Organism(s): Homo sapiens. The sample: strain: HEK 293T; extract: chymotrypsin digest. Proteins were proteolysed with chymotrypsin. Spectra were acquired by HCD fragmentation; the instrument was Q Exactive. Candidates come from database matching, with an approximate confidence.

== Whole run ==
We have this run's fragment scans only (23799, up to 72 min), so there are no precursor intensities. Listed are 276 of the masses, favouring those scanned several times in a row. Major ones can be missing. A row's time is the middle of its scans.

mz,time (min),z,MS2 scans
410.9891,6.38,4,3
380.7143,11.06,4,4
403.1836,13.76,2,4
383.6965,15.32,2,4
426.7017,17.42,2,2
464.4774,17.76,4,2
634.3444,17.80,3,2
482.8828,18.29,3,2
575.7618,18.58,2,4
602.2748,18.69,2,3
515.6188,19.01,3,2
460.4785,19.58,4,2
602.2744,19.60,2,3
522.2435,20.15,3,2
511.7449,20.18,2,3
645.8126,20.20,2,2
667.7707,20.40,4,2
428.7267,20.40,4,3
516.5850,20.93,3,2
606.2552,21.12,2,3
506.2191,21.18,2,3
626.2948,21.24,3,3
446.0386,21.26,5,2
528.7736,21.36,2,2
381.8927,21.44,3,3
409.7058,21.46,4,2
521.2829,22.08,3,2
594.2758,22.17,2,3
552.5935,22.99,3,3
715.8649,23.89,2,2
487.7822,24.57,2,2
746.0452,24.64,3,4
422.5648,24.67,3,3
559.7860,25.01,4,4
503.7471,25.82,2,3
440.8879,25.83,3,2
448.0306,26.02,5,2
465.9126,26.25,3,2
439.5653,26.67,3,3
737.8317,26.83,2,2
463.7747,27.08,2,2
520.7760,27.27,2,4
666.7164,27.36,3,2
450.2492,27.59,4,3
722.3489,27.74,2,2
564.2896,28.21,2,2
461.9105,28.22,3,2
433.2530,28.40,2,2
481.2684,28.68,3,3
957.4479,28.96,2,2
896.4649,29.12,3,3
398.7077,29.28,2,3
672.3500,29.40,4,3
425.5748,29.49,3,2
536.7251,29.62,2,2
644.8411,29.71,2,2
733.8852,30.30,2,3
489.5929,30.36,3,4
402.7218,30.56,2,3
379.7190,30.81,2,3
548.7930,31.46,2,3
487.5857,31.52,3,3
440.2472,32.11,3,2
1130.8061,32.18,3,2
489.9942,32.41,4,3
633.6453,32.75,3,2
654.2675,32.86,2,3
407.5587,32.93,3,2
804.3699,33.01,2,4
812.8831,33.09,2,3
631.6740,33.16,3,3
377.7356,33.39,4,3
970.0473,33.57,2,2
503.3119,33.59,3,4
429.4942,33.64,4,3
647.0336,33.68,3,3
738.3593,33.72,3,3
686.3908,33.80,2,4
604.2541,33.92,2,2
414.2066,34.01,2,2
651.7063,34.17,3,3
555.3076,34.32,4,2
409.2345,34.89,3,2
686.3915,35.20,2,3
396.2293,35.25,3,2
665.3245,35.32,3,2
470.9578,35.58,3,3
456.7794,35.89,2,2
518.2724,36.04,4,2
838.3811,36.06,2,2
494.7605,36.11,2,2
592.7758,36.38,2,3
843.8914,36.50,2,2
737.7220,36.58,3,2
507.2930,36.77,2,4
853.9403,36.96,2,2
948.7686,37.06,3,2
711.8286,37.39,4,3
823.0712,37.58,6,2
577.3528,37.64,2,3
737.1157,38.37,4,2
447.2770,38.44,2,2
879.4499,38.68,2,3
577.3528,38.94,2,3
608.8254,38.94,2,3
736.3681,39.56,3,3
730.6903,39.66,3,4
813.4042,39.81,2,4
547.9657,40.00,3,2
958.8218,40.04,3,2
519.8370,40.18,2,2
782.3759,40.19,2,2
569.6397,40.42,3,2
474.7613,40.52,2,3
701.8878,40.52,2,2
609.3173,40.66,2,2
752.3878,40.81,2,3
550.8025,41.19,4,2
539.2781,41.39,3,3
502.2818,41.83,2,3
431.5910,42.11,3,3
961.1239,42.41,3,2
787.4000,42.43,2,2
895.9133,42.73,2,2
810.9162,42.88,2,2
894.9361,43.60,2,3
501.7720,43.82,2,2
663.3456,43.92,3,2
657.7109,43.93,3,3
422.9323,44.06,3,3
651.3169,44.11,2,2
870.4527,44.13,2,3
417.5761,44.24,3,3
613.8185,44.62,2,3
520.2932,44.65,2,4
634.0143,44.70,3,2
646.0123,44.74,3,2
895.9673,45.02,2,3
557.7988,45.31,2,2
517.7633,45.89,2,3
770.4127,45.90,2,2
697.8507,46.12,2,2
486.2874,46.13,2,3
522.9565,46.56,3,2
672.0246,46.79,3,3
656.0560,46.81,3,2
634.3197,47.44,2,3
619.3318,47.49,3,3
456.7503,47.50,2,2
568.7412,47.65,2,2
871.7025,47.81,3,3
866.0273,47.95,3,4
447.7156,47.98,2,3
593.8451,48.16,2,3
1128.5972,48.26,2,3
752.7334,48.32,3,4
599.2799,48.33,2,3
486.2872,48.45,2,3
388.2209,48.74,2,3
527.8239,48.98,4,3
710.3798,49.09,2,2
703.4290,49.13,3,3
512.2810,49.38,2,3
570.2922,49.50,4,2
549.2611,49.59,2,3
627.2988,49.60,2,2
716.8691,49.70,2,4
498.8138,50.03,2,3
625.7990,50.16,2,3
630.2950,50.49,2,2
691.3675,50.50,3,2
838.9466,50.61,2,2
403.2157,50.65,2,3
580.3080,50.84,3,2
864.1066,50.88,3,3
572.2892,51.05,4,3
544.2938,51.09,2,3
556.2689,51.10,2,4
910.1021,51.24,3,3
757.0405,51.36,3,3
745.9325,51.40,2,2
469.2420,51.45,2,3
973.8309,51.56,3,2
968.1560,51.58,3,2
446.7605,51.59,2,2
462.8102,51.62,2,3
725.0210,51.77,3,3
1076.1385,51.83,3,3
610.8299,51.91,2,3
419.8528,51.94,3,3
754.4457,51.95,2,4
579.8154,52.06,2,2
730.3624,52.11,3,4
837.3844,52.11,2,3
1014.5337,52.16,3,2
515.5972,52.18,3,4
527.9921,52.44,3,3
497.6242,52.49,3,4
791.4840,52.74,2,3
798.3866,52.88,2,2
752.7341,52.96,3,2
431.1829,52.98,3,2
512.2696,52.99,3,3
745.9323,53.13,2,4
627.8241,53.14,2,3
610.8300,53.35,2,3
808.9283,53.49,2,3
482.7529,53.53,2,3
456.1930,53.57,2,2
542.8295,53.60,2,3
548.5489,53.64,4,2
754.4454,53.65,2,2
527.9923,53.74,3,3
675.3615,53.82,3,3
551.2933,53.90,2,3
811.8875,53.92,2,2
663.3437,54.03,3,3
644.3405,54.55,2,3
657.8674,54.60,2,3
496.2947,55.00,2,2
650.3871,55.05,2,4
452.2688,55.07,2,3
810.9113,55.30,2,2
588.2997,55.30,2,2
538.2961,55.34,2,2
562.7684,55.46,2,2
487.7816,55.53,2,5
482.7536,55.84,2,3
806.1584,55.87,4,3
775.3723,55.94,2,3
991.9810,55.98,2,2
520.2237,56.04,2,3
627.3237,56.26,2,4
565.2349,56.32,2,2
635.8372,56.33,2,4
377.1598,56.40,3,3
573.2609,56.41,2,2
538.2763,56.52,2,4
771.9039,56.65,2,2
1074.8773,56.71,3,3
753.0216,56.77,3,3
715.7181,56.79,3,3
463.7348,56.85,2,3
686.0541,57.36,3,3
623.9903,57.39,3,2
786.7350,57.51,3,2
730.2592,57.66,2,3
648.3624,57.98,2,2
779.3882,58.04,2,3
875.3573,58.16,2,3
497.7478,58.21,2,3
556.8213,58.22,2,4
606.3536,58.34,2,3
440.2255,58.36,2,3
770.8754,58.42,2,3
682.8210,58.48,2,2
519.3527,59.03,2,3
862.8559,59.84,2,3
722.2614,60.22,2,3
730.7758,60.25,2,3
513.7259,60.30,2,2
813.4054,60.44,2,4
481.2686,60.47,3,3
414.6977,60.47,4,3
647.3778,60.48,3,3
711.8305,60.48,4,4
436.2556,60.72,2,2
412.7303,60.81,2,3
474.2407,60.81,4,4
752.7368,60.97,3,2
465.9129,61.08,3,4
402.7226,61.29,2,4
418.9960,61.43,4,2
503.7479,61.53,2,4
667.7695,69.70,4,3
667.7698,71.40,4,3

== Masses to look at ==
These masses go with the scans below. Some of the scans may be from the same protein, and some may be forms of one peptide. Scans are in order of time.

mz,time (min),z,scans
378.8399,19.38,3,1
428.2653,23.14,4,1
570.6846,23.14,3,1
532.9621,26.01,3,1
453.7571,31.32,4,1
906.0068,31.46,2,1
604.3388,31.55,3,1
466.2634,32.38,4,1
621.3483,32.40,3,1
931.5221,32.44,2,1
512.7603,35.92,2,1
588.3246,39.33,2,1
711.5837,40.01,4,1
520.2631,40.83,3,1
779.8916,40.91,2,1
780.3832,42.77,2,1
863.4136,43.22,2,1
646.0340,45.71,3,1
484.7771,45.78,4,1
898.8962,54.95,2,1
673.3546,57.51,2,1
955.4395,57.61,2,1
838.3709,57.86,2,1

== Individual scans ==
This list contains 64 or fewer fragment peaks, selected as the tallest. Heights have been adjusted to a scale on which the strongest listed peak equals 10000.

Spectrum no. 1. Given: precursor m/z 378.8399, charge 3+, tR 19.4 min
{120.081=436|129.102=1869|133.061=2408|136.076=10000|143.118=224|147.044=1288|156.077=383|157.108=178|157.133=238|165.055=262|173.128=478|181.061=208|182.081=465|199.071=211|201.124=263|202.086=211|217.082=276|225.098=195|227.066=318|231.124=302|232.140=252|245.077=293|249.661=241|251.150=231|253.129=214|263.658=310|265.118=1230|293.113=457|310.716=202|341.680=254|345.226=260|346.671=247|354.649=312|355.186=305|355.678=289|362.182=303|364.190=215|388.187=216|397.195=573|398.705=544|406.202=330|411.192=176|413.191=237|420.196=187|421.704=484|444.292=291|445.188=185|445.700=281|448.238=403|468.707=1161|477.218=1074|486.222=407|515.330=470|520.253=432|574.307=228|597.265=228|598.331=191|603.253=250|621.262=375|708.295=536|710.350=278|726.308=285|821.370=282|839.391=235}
Peak labels: y1 133.06, imm(Y) 136.08, internal SL-CO 173.13, internal SL 201.12, internal ED-CO 217.08, internal HS 225.10, internal ED-H2O 227.07, internal ED 245.08, a2 265.12, b2 293.11, y6-H2O++ 355.19, y6-NH3++ 355.68, y6++ 364.19, y7-NH3++ 413.19, y7++ 421.70, b7++ 445.19, y8-H2O++ 477.22, y8++ 486.22, y5 598.33, y6-NH3 710.35
Suggested sequence: YEDEKHSLN - 99%
Source protein: Leucine-rich PPR motif-containing protein, mitochondrial (LRPPRC, P42704)

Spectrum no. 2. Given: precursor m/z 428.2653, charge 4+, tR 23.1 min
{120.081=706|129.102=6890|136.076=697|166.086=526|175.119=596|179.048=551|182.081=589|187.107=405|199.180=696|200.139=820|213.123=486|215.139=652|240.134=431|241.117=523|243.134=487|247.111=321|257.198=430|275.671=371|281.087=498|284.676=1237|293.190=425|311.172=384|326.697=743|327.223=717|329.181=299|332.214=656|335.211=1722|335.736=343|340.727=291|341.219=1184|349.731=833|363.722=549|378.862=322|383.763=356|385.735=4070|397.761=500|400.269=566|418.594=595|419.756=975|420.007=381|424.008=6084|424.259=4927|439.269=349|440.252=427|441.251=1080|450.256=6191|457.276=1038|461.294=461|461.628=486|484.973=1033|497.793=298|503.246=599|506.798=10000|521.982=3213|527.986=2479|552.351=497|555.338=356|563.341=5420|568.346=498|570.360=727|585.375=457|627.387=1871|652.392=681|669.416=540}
Peak labels: y1 175.12, internal AK 200.14, internal IE-CO 215.14, b2-H2O 240.13, b2-NH3 241.12, internal IE 243.13, internal KK 257.20, b5-NH3++ 284.68, b5++ 293.19, b3-H2O 311.17, y6-NH3++ 326.70, b3 329.18, y6++ 335.21, b6-H2O++ 340.73, b6-NH3++ 341.22, b6++ 349.73, y7++ 385.74, b7-NH3++ 397.76, y11+++ 418.59, parent-NH3++++ 424.01, parent-NH3++++ M+1 424.26, b4-H2O 439.27, b4-NH3 440.25, y8-H2O++ 441.25, y8++ 450.26, b4 457.28, y12+++ 461.29, y12+++ M+1 461.63, y13+++ 484.97, y9-H2O++ 497.79, y9++ 506.80, y14+++ 527.99, y5-NH3 555.34, y10++ 563.34, b5-NH3 568.35, b5 585.38, y11++ 627.39, y6-NH3 652.39, y6 669.42
Suggested sequence: KEAKKIIETPGIRAR - 99%
Source protein: Leucine-rich PPR motif-containing protein, mitochondrial (LRPPRC, P42704)

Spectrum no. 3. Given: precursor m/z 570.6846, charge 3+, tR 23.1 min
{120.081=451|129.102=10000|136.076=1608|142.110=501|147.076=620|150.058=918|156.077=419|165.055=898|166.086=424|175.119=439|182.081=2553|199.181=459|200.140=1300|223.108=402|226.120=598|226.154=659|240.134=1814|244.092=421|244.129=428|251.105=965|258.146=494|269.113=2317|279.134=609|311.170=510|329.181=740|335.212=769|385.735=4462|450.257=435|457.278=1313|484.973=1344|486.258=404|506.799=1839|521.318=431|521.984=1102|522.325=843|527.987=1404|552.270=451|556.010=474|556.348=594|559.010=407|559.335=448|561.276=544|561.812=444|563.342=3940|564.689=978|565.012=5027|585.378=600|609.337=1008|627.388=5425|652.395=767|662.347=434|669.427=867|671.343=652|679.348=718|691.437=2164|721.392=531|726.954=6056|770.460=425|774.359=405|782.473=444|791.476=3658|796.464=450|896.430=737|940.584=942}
Same neutral mass as scan 2, at another charge and at about the same time. Recurring here: scan 2's y6++, y7++, y8++, y9++, y10++, y11++, y13+++ and y14+++.
Peak labels: y1 175.12, internal AK 200.14, b2-H2O 240.13, b2 258.15, b3-H2O 311.17, b3 329.18, y6++ 335.21, y7++ 385.74, y8++ 450.26, b4 457.28, y13+++ 484.97, y9++ 506.80, b9++ 521.32, y14+++ 527.99, y10++ 563.34, parent-NH3+++ 565.01, b5 585.38, y11++ 627.39, y6-NH3 652.40, y12++ 691.44, y13++ 726.95, y7 770.46, y14-H2O++ 782.47, y14++ 791.48, b8 940.58
Suggested sequence: KEAKKIIETPGIRAR - 99%
Source protein: Leucine-rich PPR motif-containing protein, mitochondrial (LRPPRC, P42704)

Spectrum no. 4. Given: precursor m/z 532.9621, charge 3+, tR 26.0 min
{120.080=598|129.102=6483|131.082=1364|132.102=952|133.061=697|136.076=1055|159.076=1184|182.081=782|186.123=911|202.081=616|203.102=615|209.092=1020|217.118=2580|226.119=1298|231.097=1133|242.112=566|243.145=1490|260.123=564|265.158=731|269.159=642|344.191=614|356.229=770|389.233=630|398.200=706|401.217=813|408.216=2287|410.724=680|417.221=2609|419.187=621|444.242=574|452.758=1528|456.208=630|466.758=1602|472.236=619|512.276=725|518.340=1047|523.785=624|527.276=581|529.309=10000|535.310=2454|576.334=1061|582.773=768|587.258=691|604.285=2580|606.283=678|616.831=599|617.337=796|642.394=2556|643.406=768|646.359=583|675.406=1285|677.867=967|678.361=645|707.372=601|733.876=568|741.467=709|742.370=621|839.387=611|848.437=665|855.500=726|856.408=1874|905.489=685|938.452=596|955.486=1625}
Peak labels: y1-H2O 129.10, b2-NH3 226.12, b2 243.15, y4++ 265.16, b3 356.23, y4-NH3 512.28, parent-NH3+++ 527.28, y4 529.31, y5 642.39, y11++ 677.87, y6 741.47, b6 742.37, b7-NH3 839.39, y7 855.50, b7 856.41, b8-NH3 938.45, b8 955.49
Suggested sequence: NKIQEENVIPREK - 99%
Source protein: Leucine-rich PPR motif-containing protein, mitochondrial (LRPPRC, P42704)

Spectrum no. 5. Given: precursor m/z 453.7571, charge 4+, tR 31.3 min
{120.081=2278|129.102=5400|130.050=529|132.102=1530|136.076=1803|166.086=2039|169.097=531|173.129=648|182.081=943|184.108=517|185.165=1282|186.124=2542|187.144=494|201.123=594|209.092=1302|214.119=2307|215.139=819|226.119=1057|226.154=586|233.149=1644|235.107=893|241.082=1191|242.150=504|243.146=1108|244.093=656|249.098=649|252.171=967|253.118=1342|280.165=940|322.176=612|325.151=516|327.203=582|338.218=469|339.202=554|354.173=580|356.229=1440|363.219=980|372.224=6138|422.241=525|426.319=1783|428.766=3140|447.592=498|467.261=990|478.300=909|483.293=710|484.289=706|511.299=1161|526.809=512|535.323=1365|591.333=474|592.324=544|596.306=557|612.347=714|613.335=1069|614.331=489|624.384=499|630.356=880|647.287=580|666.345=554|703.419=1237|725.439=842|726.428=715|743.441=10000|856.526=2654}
Peak labels: y1 132.10, internal NV-CO 186.12, internal NV 214.12, y2-H2O 215.14, b2-NH3 226.12, y2 233.15, internal IQ 242.15, b2 243.15, internal EN 244.09, internal NVI 327.20, b3-H2O 338.22, b3-NH3 339.20, b3 356.23, y6-H2O++ 363.22, y6++ 372.22, y7++ 428.77, b4-NH3 467.26, y8++ 478.30, b4 484.29, internal PREK 511.30, y9-NH3++ 526.81, y9++ 535.32, y10-NH3++ 591.33, b5-NH3 596.31, internal PREKT 612.35, b5 613.34, y6 743.44, y7 856.53
Suggested sequence: NKIQEENVIPREKTL selected as M+1 - 99%
Source protein: Leucine-rich PPR motif-containing protein, mitochondrial (LRPPRC, P42704)

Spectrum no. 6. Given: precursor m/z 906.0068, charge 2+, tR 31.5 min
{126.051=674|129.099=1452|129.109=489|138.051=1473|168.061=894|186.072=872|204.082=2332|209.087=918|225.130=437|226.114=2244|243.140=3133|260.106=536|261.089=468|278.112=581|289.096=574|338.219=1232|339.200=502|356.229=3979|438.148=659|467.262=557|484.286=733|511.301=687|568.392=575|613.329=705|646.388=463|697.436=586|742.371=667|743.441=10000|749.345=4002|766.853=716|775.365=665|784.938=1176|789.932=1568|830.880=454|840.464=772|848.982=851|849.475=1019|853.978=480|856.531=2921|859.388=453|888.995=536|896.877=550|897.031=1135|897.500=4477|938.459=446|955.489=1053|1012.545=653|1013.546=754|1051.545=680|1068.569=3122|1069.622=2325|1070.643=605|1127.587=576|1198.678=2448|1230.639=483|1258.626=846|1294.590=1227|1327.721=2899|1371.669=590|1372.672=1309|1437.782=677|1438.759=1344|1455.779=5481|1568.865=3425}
Relative to scan 4, the neutral mass is about 214.13 Da heavier. Shared peaks include scan 4's b3, b6 and b8. Shifted by that mass, divided by the ion's charge: that scan's y4 to 743.44 (y6 here), y5 to 856.53 (y7 here), y11++ to 784.94 (y13++ here).
Peak labels: b3-H2O 338.22, b3-NH3 339.20, b3 356.23, b4-NH3 467.26, b4 484.29, internal PREK 511.30, b5 613.33, y5 646.39, b6 742.37, y6 743.44, y13++ 784.94, b13++ 789.93, b14++ 840.46, y14++ 848.98, y7 856.53, b8-NH3 938.46, b8 955.49, b9-NH3 1051.55, b9 1068.57, y10 1198.68, y11 1327.72, y12-NH3 1438.76, y12 1455.78, y13 1568.87
Suggested sequence: NKIQEENVIPREKTL - 99%
Source protein: Leucine-rich PPR motif-containing protein, mitochondrial (LRPPRC, P42704)

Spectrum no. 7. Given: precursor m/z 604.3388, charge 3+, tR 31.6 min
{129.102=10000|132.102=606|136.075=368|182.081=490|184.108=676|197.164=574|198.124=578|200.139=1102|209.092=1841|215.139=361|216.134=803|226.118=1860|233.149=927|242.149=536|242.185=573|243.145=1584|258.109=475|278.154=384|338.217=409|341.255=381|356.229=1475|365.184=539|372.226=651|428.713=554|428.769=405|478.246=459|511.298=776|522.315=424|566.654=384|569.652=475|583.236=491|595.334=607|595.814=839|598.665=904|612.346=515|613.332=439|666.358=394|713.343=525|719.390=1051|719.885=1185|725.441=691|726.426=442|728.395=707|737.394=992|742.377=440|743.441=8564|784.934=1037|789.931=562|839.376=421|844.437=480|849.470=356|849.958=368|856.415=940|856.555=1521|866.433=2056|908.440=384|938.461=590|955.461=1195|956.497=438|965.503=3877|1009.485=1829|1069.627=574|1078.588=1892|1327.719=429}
Same neutral mass as scan 6, at another charge and at about the same time. The peaks in common include that scan's b3, b5, b6, b13++, y6, y11 and y13++.
Peak labels: y1 132.10, y2-H2O 215.14, b2-NH3 226.12, y2 233.15, internal IQ 242.15, internal KI 242.19, b2 243.15, internal QE 258.11, b3-H2O 338.22, b3 356.23, y6++ 372.23, b7++ 428.71, y7++ 428.77, b8++ 478.25, internal PREK 511.30, parent-NH3+++ 598.67, internal PREKT 612.35, b5 613.33, y12-H2O++ 719.39, y12-NH3++ 719.89, y12++ 728.40, b6 742.38, y6 743.44, y13++ 784.93, b13++ 789.93, b7 856.42, b8-NH3 938.46, y9 1069.63, y11 1327.72
Suggested sequence: NKIQEENVIPREKTL - 99%
Source protein: Leucine-rich PPR motif-containing protein, mitochondrial (LRPPRC, P42704)

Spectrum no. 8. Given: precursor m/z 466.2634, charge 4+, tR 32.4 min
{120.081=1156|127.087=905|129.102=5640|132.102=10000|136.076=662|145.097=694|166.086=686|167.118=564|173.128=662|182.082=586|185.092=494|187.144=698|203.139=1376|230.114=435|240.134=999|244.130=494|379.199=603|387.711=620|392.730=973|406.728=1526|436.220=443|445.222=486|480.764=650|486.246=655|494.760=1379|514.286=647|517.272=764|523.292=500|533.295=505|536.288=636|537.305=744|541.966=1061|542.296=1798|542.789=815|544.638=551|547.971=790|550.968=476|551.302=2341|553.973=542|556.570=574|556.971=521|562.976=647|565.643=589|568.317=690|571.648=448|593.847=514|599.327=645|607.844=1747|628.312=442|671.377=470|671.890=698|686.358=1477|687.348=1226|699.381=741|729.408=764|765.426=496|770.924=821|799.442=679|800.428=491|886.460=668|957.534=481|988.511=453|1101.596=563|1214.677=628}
Peak labels: y1 132.10, y2 203.14, b2-H2O 240.13, internal KD 244.13, b6-NH3++ 379.20, b6++ 387.71, b7-H2O++ 436.22, b7++ 445.22, b8-NH3++ 486.25, b8++ 494.76, b9-H2O++ 542.30, b9-NH3++ 542.79, b9++ 551.30, b14+++ 553.97, b10-NH3++ 599.33, b10++ 607.84, b5-H2O 628.31, b11++ 671.89, b12++ 729.41, b13-H2O++ 770.92, b8 988.51, b9 1101.60, b10 1214.68
Suggested sequence: KEMKEKDVLIKDTTAL - 99%
Source protein: Leucine-rich PPR motif-containing protein, mitochondrial (LRPPRC, P42704)

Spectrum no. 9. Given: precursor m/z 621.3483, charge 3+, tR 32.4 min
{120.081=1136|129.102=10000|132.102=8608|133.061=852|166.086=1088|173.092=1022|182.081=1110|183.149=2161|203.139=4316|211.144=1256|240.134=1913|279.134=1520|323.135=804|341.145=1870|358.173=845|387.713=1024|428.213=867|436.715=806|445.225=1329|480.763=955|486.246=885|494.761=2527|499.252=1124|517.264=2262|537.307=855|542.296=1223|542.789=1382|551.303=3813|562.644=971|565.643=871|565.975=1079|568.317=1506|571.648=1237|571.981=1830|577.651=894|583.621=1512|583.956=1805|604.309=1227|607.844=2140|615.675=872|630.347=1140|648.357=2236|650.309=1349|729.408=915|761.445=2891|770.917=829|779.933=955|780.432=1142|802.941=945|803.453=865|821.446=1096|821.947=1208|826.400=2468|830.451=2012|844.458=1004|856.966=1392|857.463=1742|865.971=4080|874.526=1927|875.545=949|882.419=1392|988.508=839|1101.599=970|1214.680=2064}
Same neutral mass as scan 8, at another charge and at about the same time. Recurring here: scan 8's b8++, b9, b9++, b10, b10++, b12++, y1 and y2.
Peak labels: y1 132.10, internal TA 173.09, y2 203.14, b2-H2O 240.13, b6++ 387.71, b7-NH3++ 436.72, b7++ 445.23, b8-NH3++ 486.25, b8++ 494.76, b9-H2O++ 542.30, b9-NH3++ 542.79, b9++ 551.30, b10++ 607.84, parent-NH3+++ 615.68, y6-H2O 630.35, y6 648.36, b12++ 729.41, y7 761.45, b13-H2O++ 770.92, b13++ 779.93, b13++ M+1 780.43, b14-H2O++ 821.45, b14-NH3++ 821.95, b14++ 830.45, b15-H2O++ 856.97, b15-NH3++ 857.46, b15++ 865.97, y8 874.53, b8 988.51, b9 1101.60, b10 1214.68
Suggested sequence: KEMKEKDVLIKDTTAL - 99%
Source protein: Leucine-rich PPR motif-containing protein, mitochondrial (LRPPRC, P42704)

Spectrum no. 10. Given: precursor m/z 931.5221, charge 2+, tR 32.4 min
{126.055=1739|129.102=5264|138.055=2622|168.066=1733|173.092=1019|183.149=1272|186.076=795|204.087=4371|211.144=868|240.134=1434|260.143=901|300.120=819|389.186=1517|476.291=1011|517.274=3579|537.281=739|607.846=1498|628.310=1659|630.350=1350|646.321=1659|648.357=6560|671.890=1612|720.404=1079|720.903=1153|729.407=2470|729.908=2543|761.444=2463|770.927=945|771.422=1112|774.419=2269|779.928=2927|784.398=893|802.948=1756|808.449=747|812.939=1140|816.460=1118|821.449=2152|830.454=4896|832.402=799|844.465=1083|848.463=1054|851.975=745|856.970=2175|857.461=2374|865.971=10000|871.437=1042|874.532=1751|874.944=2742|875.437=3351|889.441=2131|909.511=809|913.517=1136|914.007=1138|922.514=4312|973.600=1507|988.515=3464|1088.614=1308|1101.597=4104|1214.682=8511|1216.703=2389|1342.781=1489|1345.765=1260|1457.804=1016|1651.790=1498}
The same neutral mass as scan 8, in a different charge state and at about the same time. Shared peaks include that scan's b8, b9, b10, b10++, b11++ and b12++.
Peak labels: internal TA 173.09, b2-H2O 240.13, internal MK 260.14, b3 389.19, b4 517.27, b10++ 607.85, b5-H2O 628.31, y6-H2O 630.35, b5 646.32, y6 648.36, b11++ 671.89, b12-H2O++ 720.40, b12-NH3++ 720.90, b12++ 729.41, b12++ M+1 729.91, y7 761.44, b13-H2O++ 770.93, b13-NH3++ 771.42, b6 774.42, b13++ 779.93, y14++ 802.95, b14-H2O++ 821.45, b14++ 830.45, b15-H2O++ 856.97, b15-NH3++ 857.46, b15++ 865.97, b7-H2O 871.44, y8 874.53, b7 889.44, parent-H2O++ 922.51, y9 973.60, b8 988.52, y10 1088.61, b9 1101.60, b10 1214.68, y11 1216.70, b11 1342.78, y12 1345.77, b12 1457.80
Suggested sequence: KEMKEKDVLIKDTTAL - 99%
Source protein: Leucine-rich PPR motif-containing protein, mitochondrial (LRPPRC, P42704)

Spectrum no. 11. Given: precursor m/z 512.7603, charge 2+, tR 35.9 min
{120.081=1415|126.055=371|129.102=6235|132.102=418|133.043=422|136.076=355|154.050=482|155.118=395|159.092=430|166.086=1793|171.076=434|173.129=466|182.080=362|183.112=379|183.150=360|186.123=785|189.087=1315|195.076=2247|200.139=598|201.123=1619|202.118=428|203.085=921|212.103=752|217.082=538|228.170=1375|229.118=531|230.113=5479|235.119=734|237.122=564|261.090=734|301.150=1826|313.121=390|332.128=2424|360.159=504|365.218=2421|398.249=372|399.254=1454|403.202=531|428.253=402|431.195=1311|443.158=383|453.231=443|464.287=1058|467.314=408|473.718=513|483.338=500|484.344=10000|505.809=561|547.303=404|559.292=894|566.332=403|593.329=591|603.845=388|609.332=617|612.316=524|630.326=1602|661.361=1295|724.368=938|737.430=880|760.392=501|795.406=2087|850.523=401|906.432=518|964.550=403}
Peak labels: imm(F) 120.08, y1 166.09, a2 202.12, b2-H2O 212.10, b2 230.11, y2 237.12, b3 301.15, internal AME 332.13, internal MEV 360.16, y3 365.22, internal EVKA 428.25, internal AMEV 431.20, y8-H2O++ 453.23, y4 464.29, y5 593.33, y6 724.37, y7 795.41, y8-NH3 906.43
Suggested sequence: TQAMEVKAF - 99%
Source protein: Leucine-rich PPR motif-containing protein, mitochondrial (LRPPRC, P42704)

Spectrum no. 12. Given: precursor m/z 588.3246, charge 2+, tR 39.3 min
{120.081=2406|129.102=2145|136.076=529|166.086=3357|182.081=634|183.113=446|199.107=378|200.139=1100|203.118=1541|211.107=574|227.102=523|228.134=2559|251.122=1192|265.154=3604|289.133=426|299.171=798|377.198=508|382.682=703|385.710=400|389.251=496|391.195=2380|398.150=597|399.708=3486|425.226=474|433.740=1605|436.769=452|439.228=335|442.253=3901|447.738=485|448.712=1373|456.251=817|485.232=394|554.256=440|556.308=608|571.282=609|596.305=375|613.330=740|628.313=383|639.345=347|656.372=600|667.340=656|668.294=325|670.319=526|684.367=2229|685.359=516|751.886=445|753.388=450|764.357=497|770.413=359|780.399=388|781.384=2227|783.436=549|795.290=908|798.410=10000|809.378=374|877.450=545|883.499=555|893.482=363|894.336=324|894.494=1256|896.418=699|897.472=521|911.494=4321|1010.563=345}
Peak labels: imm(F) 120.08, y1 166.09, a2 200.14, b2-NH3 211.11, b2 228.13, y2 265.15, b3 299.17, b7-NH3++ 391.20, b7++ 399.71, b8-NH3++ 447.74, b8++ 456.25, internal EQNI 485.23, b5 556.31, a6 656.37, b6-NH3 667.34, b6 684.37, a7 770.41, b7-H2O 780.40, b7-NH3 781.38, b7 798.41, a8 883.50, b8-H2O 893.48, b8 911.49, b9 1010.56
Suggested sequence: LNAKEQNIVF - 99%
Source protein: Leucine-rich PPR motif-containing protein, mitochondrial (LRPPRC, P42704)

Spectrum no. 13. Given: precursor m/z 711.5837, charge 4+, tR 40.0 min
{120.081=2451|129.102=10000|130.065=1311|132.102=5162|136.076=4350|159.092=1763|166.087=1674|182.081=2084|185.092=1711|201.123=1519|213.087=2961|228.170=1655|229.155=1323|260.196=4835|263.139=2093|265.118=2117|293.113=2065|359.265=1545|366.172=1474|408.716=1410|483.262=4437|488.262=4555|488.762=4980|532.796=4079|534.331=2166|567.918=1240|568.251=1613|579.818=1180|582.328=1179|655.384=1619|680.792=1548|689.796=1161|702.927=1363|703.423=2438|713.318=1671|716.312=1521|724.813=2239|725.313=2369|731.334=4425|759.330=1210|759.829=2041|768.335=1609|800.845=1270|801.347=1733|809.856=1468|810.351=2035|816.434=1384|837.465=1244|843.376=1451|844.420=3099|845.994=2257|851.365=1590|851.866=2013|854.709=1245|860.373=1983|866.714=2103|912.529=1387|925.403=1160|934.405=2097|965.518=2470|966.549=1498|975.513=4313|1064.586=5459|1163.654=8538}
Peak labels: imm(F) 120.08, y1 132.10, imm(Y) 136.08, a2 265.12, b2 293.11, y8++ 488.26, y8++ M+1 488.76, b12-NH3++ 680.79, b13-NH3++ 716.31, b13++ 724.81, b13++ M+1 725.31, internal PDFQKD 731.33, b14-H2O++ 759.33, b14-NH3++ 759.83, b14++ 768.34, b15-H2O++ 809.86, b15-NH3++ 810.35, b16-H2O++ 860.37, y8 975.51
Suggested sequence: YEDEKHSLNSSSASTTEPDFQKDIL selected as M+2 - 60%; else other - 40%
Source protein: Leucine-rich PPR motif-containing protein, mitochondrial (LRPPRC, P42704), if the peptide is right

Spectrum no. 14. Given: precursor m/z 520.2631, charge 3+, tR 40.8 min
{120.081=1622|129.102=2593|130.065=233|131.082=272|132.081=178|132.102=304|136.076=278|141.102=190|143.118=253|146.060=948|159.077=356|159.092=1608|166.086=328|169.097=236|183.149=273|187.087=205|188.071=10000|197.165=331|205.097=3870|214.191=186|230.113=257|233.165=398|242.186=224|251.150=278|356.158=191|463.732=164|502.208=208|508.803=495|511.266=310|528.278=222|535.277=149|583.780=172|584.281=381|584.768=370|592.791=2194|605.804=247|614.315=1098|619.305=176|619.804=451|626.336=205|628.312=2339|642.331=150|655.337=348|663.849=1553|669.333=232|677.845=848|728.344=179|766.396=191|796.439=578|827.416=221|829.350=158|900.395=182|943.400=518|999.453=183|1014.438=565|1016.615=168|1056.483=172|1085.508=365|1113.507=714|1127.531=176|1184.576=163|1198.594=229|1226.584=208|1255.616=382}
Peak labels: imm(W) 159.09, y1-H2O 187.09, y1 205.10, a2 214.19, b2 242.19, b5 528.28, b9++ 535.28, b10-H2O++ 583.78, b10-NH3++ 584.28, b10++ 592.79, b11-H2O++ 619.31, b11-NH3++ 619.80, b11++ 628.31, b12-NH3++ 669.33, b12++ 677.85, y7-H2O 827.42, b10 1184.58, b11 1255.62
Suggested sequence: KINGDWQRADAVW - 99%
Source protein: Leucine-rich PPR motif-containing protein, mitochondrial (LRPPRC, P42704)

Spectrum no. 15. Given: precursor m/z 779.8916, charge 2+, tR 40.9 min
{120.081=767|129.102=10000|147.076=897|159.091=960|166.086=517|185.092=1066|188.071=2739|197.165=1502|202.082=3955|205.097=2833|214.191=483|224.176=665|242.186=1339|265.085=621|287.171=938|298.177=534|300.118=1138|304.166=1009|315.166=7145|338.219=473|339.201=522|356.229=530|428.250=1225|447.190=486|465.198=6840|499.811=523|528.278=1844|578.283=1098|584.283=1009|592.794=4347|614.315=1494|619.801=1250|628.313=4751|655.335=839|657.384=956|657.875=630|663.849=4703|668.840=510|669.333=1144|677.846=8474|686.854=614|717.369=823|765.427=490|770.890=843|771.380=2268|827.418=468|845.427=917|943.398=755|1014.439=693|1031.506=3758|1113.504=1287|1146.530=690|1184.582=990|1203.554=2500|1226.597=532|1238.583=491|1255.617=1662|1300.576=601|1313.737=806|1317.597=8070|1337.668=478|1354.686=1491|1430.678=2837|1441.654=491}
Same neutral mass as scan 14, at another charge and at about the same time. Shared peaks include scan 14's b2, b5, b10, b10++, b11, b11++, b12++ and y1.
Peak labels: imm(W) 159.09, y1 205.10, a2 214.19, b2-H2O 224.18, b2 242.19, y2 304.17, b3-H2O 338.22, b3-NH3 339.20, b3 356.23, b5 528.28, b10-NH3++ 584.28, b10++ 592.79, b11-NH3++ 619.80, b11++ 628.31, b12-H2O++ 668.84, b12-NH3++ 669.33, b12++ 677.85, y6 717.37, parent-H2O++ 770.89, parent-NH3++ 771.38, y7-H2O 827.42, y7 845.43, y8 1031.51, y9 1146.53, b10 1184.58, y10 1203.55, b11-NH3 1238.58, b11 1255.62, y11-NH3 1300.58, y11 1317.60, b12-NH3 1337.67, b12 1354.69, y12 1430.68
Suggested sequence: KINGDWQRADAVW - 99%
Source protein: Leucine-rich PPR motif-containing protein, mitochondrial (LRPPRC, P42704)

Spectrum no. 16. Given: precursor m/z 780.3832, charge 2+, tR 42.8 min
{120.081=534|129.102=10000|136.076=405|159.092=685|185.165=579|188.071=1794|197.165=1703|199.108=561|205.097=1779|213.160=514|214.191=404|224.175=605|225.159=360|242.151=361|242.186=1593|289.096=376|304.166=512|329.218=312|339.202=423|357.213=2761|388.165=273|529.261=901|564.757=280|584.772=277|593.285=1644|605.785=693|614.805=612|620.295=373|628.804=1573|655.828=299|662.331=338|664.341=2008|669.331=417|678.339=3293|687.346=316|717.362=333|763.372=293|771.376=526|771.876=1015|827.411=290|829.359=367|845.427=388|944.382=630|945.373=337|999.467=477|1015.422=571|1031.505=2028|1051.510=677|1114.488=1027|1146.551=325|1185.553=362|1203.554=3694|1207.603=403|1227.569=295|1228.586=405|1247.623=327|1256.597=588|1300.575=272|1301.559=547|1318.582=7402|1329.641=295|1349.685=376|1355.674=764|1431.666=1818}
Compared with scan 15, this peptide measures about 0.98 Da heavier. The peaks in common include scan 15's b2, y1, y2, y6, y7, y8 and y10. Shifted by that mass, divided by the ion's charge: that scan's b3 to 357.21, b5 to 529.26, b10 to 1185.55, b10++ to 593.29, b11 to 1256.60.
Peak labels: imm(W) 159.09, y1 205.10, a2 214.19, b2-H2O 224.18, b2-NH3 225.16, b2 242.19, y2 304.17, a3 329.22, b3-H2O 339.20, b3 357.21, b5 529.26, b10-NH3++ 584.77, b10++ 593.29, b11-NH3++ 620.30, b11++ 628.80, b12-H2O++ 669.33, b12++ 678.34, y6 717.36, parent-H2O++ 771.38, parent-NH3++ 771.88, y7-H2O 827.41, y7 845.43, y8 1031.51, b10 1185.55, y10 1203.55, b11 1256.60, y11-H2O 1300.58, y11-NH3 1301.56, y11 1318.58, b12 1355.67, y12 1431.67
Suggested sequence: KIN(+0.98)GDWQRADAVW - 99%
Source protein: Leucine-rich PPR motif-containing protein, mitochondrial (LRPPRC, P42704)

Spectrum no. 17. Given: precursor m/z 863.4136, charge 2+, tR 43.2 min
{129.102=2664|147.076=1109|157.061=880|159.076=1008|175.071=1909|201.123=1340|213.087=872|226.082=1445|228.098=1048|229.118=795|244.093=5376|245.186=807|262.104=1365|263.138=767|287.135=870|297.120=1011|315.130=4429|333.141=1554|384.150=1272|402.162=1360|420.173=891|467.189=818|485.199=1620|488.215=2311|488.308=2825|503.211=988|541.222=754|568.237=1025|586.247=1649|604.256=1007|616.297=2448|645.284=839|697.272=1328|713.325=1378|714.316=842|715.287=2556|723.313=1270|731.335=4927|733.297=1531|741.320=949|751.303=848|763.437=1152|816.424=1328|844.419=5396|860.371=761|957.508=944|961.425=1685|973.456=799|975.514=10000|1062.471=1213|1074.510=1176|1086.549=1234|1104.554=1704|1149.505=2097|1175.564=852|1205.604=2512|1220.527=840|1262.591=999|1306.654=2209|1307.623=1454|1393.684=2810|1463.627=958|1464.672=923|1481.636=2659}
Peak labels: a2 147.08, b2-H2O 157.06, internal SA 159.08, b2 175.07, internal DI-CO 201.12, internal PD 213.09, internal DI 229.12, b3-H2O 244.09, y2 245.19, b3 262.10, b4-H2O 315.13, b4 333.14, b5-H2O 402.16, b5 420.17, internal PDFQ 488.22, y4 488.31, b6-H2O 503.21, b7-H2O 604.26, a8 723.31, internal PDFQKD 731.34, b8-H2O 733.30, b14++ 741.32, b8 751.30, y6 763.44, y8-H2O 957.51, y8 975.51, y9-H2O 1086.55, y9 1104.55, y10 1205.60, y11 1306.65, y12 1393.68, b14-H2O 1463.63, b14 1481.64
Suggested sequence: SSSASTTEPDFQKDIL - 99%
Source protein: Leucine-rich PPR motif-containing protein, mitochondrial (LRPPRC, P42704)

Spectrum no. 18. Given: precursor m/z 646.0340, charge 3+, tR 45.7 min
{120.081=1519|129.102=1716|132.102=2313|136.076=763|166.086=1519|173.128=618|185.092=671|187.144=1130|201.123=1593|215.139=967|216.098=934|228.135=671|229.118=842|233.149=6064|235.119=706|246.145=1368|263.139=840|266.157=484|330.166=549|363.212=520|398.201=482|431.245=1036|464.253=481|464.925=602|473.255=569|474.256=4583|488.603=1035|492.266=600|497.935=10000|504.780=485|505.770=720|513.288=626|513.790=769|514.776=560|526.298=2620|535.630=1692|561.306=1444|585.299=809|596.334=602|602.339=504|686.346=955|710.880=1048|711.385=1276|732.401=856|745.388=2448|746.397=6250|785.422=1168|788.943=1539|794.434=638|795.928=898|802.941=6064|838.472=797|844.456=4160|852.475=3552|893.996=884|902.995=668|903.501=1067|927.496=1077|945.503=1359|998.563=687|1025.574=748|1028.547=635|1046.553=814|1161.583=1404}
Peak labels: y1 132.10, y2-H2O 215.14, y2 233.15, internal ETV 330.17, b5 585.30, b6 686.35, b12++ 710.88, b12++ M+1 711.39, y13-NH3++ 732.40, b13++ 746.40, b7 785.42, y14-NH3++ 788.94, b14-NH3++ 794.43, b14++ 802.94, b15++ 852.48, b16-H2O++ 894.00, b16++ 903.00, b16++ M+1 903.50
Suggested sequence: RGEIETVKQLHEAIVTL - 99%
Source protein: Leucine-rich PPR motif-containing protein, mitochondrial (LRPPRC, P42704)

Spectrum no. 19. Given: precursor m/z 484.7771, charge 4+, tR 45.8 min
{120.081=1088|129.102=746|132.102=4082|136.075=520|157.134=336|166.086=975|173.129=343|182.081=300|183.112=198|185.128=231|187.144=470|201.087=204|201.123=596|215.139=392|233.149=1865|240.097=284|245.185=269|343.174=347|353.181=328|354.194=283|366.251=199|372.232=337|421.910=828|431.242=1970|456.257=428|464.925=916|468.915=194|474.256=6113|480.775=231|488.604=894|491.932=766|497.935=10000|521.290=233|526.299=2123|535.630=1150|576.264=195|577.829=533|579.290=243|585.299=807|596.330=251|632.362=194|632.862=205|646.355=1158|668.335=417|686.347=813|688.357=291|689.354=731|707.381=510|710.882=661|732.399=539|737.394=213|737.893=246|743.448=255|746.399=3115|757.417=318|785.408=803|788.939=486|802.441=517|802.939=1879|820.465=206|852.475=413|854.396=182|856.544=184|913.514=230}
The same neutral mass as scan 18, in a different charge state and at about the same time. Shared peaks include that scan's b6, b7, b12++, b13++, b14++, b15++, y1 and y2.
Peak labels: y1 132.10, internal AI-CO 157.13, internal TV-CO 173.13, internal TV-H2O 183.11, internal AI 185.13, internal EA 201.09, internal TV 201.12, y2-H2O 215.14, y2 233.15, b3 343.17, b11+++ 431.24, b4 456.26, b12+++ 474.26, b13+++ 497.94, b9++ 521.29, b14+++ 535.63, b10++ 577.83, b5 585.30, b11++ 646.36, b6-H2O 668.34, b6 686.35, b12++ 710.88, b13-H2O++ 737.39, b13-H2O++ M+1 737.89, b13++ 746.40, a7 757.42, b7 785.41, b14++ 802.94, b15++ 852.48, b8 913.51
Suggested sequence: RGEIETVKQLHEAIVTL - 99%
Source protein: Leucine-rich PPR motif-containing protein, mitochondrial (LRPPRC, P42704)

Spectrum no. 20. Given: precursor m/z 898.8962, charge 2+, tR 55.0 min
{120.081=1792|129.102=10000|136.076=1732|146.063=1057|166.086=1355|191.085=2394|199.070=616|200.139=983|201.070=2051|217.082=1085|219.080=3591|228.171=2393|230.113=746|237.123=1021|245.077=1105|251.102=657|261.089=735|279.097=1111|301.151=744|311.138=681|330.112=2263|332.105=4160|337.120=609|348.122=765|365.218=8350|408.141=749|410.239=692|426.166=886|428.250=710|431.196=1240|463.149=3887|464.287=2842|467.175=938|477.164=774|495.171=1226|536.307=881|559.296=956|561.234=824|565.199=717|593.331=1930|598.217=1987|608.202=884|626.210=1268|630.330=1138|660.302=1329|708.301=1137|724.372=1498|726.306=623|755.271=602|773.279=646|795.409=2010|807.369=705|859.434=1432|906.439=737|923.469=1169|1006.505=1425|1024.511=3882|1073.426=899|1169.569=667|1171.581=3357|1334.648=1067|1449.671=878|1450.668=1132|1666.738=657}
Compared with scan 11, the neutral mass is about 772.27 Da heavier. Recurring here: scan 11's y1, y2, y3, y4, y5, y6 and y7. Shifted by that mass: scan 11's b3 to 1073.43 (b9 here).
Peak labels: imm(F) 120.08, imm(Y) 136.08, y1 166.09, a2 191.09, internal SE-H2O 199.07, internal KA 200.14, b2-H2O 201.07, internal SE 217.08, b2 219.08, internal VK 228.17, internal TQ 230.11, y2 237.12, internal ED 245.08, internal DY-CO 251.10, internal ME 261.09, internal DY 279.10, internal TQA 301.15, internal YF 311.14, b3-H2O 330.11, b3 348.12, y3 365.22, internal EDY 408.14, internal DYF 426.17, internal EVKA 428.25, internal AMEV 431.20, b4 463.15, y4 464.29, internal SEDY 495.17, y5 593.33, a5 598.22, b5-H2O 608.20, b5 626.21, y6 724.37, b6-H2O 755.27, b6 773.28, y7 795.41, y8-NH3 906.44, y8 923.47, y9-H2O 1006.51, y9 1024.51, b9 1073.43, y10 1171.58, y11 1334.65, y12 1449.67, y12 M+1 1450.67
Suggested sequence: MSEDYFTQAMEVKAF - 99%
Source protein: Leucine-rich PPR motif-containing protein, mitochondrial (LRPPRC, P42704)

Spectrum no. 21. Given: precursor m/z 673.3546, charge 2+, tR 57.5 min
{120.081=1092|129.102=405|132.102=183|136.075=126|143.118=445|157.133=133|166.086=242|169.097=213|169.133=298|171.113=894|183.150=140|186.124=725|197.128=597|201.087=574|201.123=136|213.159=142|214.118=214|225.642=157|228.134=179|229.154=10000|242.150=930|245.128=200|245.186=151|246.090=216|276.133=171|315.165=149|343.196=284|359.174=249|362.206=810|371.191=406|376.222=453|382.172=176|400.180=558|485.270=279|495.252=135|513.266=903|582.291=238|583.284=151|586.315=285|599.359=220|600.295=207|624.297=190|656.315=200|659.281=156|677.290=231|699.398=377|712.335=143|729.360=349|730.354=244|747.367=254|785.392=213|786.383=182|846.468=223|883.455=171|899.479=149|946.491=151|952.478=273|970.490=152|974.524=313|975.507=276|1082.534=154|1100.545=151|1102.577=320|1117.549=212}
Peak labels: imm(F) 120.08, y1 132.10, a2 143.12, b2 171.11, internal AE 201.09, internal IS 201.12, internal NI 228.13, y2 229.15, b3 242.15, internal FP 245.13, internal NIS 315.17, a4 343.20, b4 371.19, y3 376.22, internal PSTN 400.18, internal PSTNI 513.27, internal PSTNIS 600.30, b7 656.32, b9 883.46, b10-H2O 952.48, b10 970.49, y9 975.51, b11 1117.55
Suggested sequence: GLAEPSTNISFPL - 99%
Source protein: Leucine-rich PPR motif-containing protein, mitochondrial (LRPPRC, P42704)

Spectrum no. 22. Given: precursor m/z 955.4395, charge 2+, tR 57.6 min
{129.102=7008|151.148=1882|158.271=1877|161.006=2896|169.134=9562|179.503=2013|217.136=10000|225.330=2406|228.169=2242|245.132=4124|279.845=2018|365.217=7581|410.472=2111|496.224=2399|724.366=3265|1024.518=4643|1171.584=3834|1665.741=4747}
Compared with scan 20, this peptide measures about 113.09 Da heavier. Shared peaks include scan 20's y3, y6, y9 and y10.
Peak labels: a2 217.14, internal VK 228.17, b2 245.13, y3 365.22, y6 724.37, y9 1024.52, y10 1171.58, y14 1665.74
Suggested sequence: LMSEDYFTQAMEVKAF - 90%
Source protein: Leucine-rich PPR motif-containing protein, mitochondrial (LRPPRC, P42704)

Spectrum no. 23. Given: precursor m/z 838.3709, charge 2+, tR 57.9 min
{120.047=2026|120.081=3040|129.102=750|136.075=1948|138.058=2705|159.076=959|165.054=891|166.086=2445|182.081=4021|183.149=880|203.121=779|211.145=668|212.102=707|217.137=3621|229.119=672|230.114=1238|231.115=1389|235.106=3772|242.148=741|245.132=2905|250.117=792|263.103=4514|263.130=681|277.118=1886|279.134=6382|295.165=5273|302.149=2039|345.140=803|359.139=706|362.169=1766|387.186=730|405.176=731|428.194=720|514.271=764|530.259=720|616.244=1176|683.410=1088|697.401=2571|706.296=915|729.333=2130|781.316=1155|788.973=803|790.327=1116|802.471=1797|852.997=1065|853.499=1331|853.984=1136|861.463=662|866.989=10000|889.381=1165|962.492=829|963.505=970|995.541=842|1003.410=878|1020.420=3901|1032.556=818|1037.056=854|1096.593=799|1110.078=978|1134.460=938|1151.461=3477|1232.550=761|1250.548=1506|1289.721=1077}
Peak labels: imm(F) 120.08, imm(Y) 136.08, y1 182.08, a2 235.11, b2 263.10, y2 295.17, internal SQE 345.14, b3 362.17, b6 706.30, b9-NH3 1003.41, b9 1020.42, b10-NH3 1134.46, b10 1151.46, b11 1250.55
Suggested sequence: DFVSQEQGEMVMLY - 99%
Source protein: Leucine-rich PPR motif-containing protein, mitochondrial (LRPPRC, P42704)

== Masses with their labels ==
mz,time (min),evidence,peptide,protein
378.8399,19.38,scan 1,YEDEKHSLN,LRPPRC
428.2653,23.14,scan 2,KEAKKIIETPGIRAR,LRPPRC
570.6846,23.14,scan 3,KEAKKIIETPGIRAR,LRPPRC
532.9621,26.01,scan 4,NKIQEENVIPREK,LRPPRC
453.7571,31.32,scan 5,NKIQEENVIPREKTL selected as M+1,LRPPRC
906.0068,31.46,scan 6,NKIQEENVIPREKTL,LRPPRC
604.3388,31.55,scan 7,NKIQEENVIPREKTL,LRPPRC
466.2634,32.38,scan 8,KEMKEKDVLIKDTTAL,LRPPRC
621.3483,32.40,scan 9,KEMKEKDVLIKDTTAL,LRPPRC
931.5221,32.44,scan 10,KEMKEKDVLIKDTTAL,LRPPRC
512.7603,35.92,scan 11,TQAMEVKAF,LRPPRC
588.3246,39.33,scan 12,LNAKEQNIVF,LRPPRC
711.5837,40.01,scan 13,YEDEKHSLNSSSASTTEPDFQKDIL selected as M+2 (uncertain),"LRPPRC, if the peptide is right"
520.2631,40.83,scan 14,KINGDWQRADAVW,LRPPRC
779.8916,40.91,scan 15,KINGDWQRADAVW,LRPPRC
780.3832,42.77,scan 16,KIN(+0.98)GDWQRADAVW,LRPPRC
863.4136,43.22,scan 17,SSSASTTEPDFQKDIL,LRPPRC
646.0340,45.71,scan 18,RGEIETVKQLHEAIVTL,LRPPRC
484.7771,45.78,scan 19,RGEIETVKQLHEAIVTL,LRPPRC
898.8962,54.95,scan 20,MSEDYFTQAMEVKAF,LRPPRC
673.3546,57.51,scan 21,GLAEPSTNISFPL,LRPPRC
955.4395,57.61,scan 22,LMSEDYFTQAMEVKAF,LRPPRC
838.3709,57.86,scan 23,DFVSQEQGEMVMLY,LRPPRC

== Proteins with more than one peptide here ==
- Scans 1, 2, 3, 4, 5, 6, 7, 8, 9, 10, 11, 12, 14, 15, 16, 17, 18, 19, 20, 21, 22 and 23: 14 peptides of Leucine-rich PPR motif-containing protein, mitochondrial (LRPPRC, P42704). These scans cover residues 772-787, 799-828, 879-892, 905-919, 966-993, 1016-1040, 1056-1065 and 1077-1092 of its 1394 residues. Scan 13 may belong here too.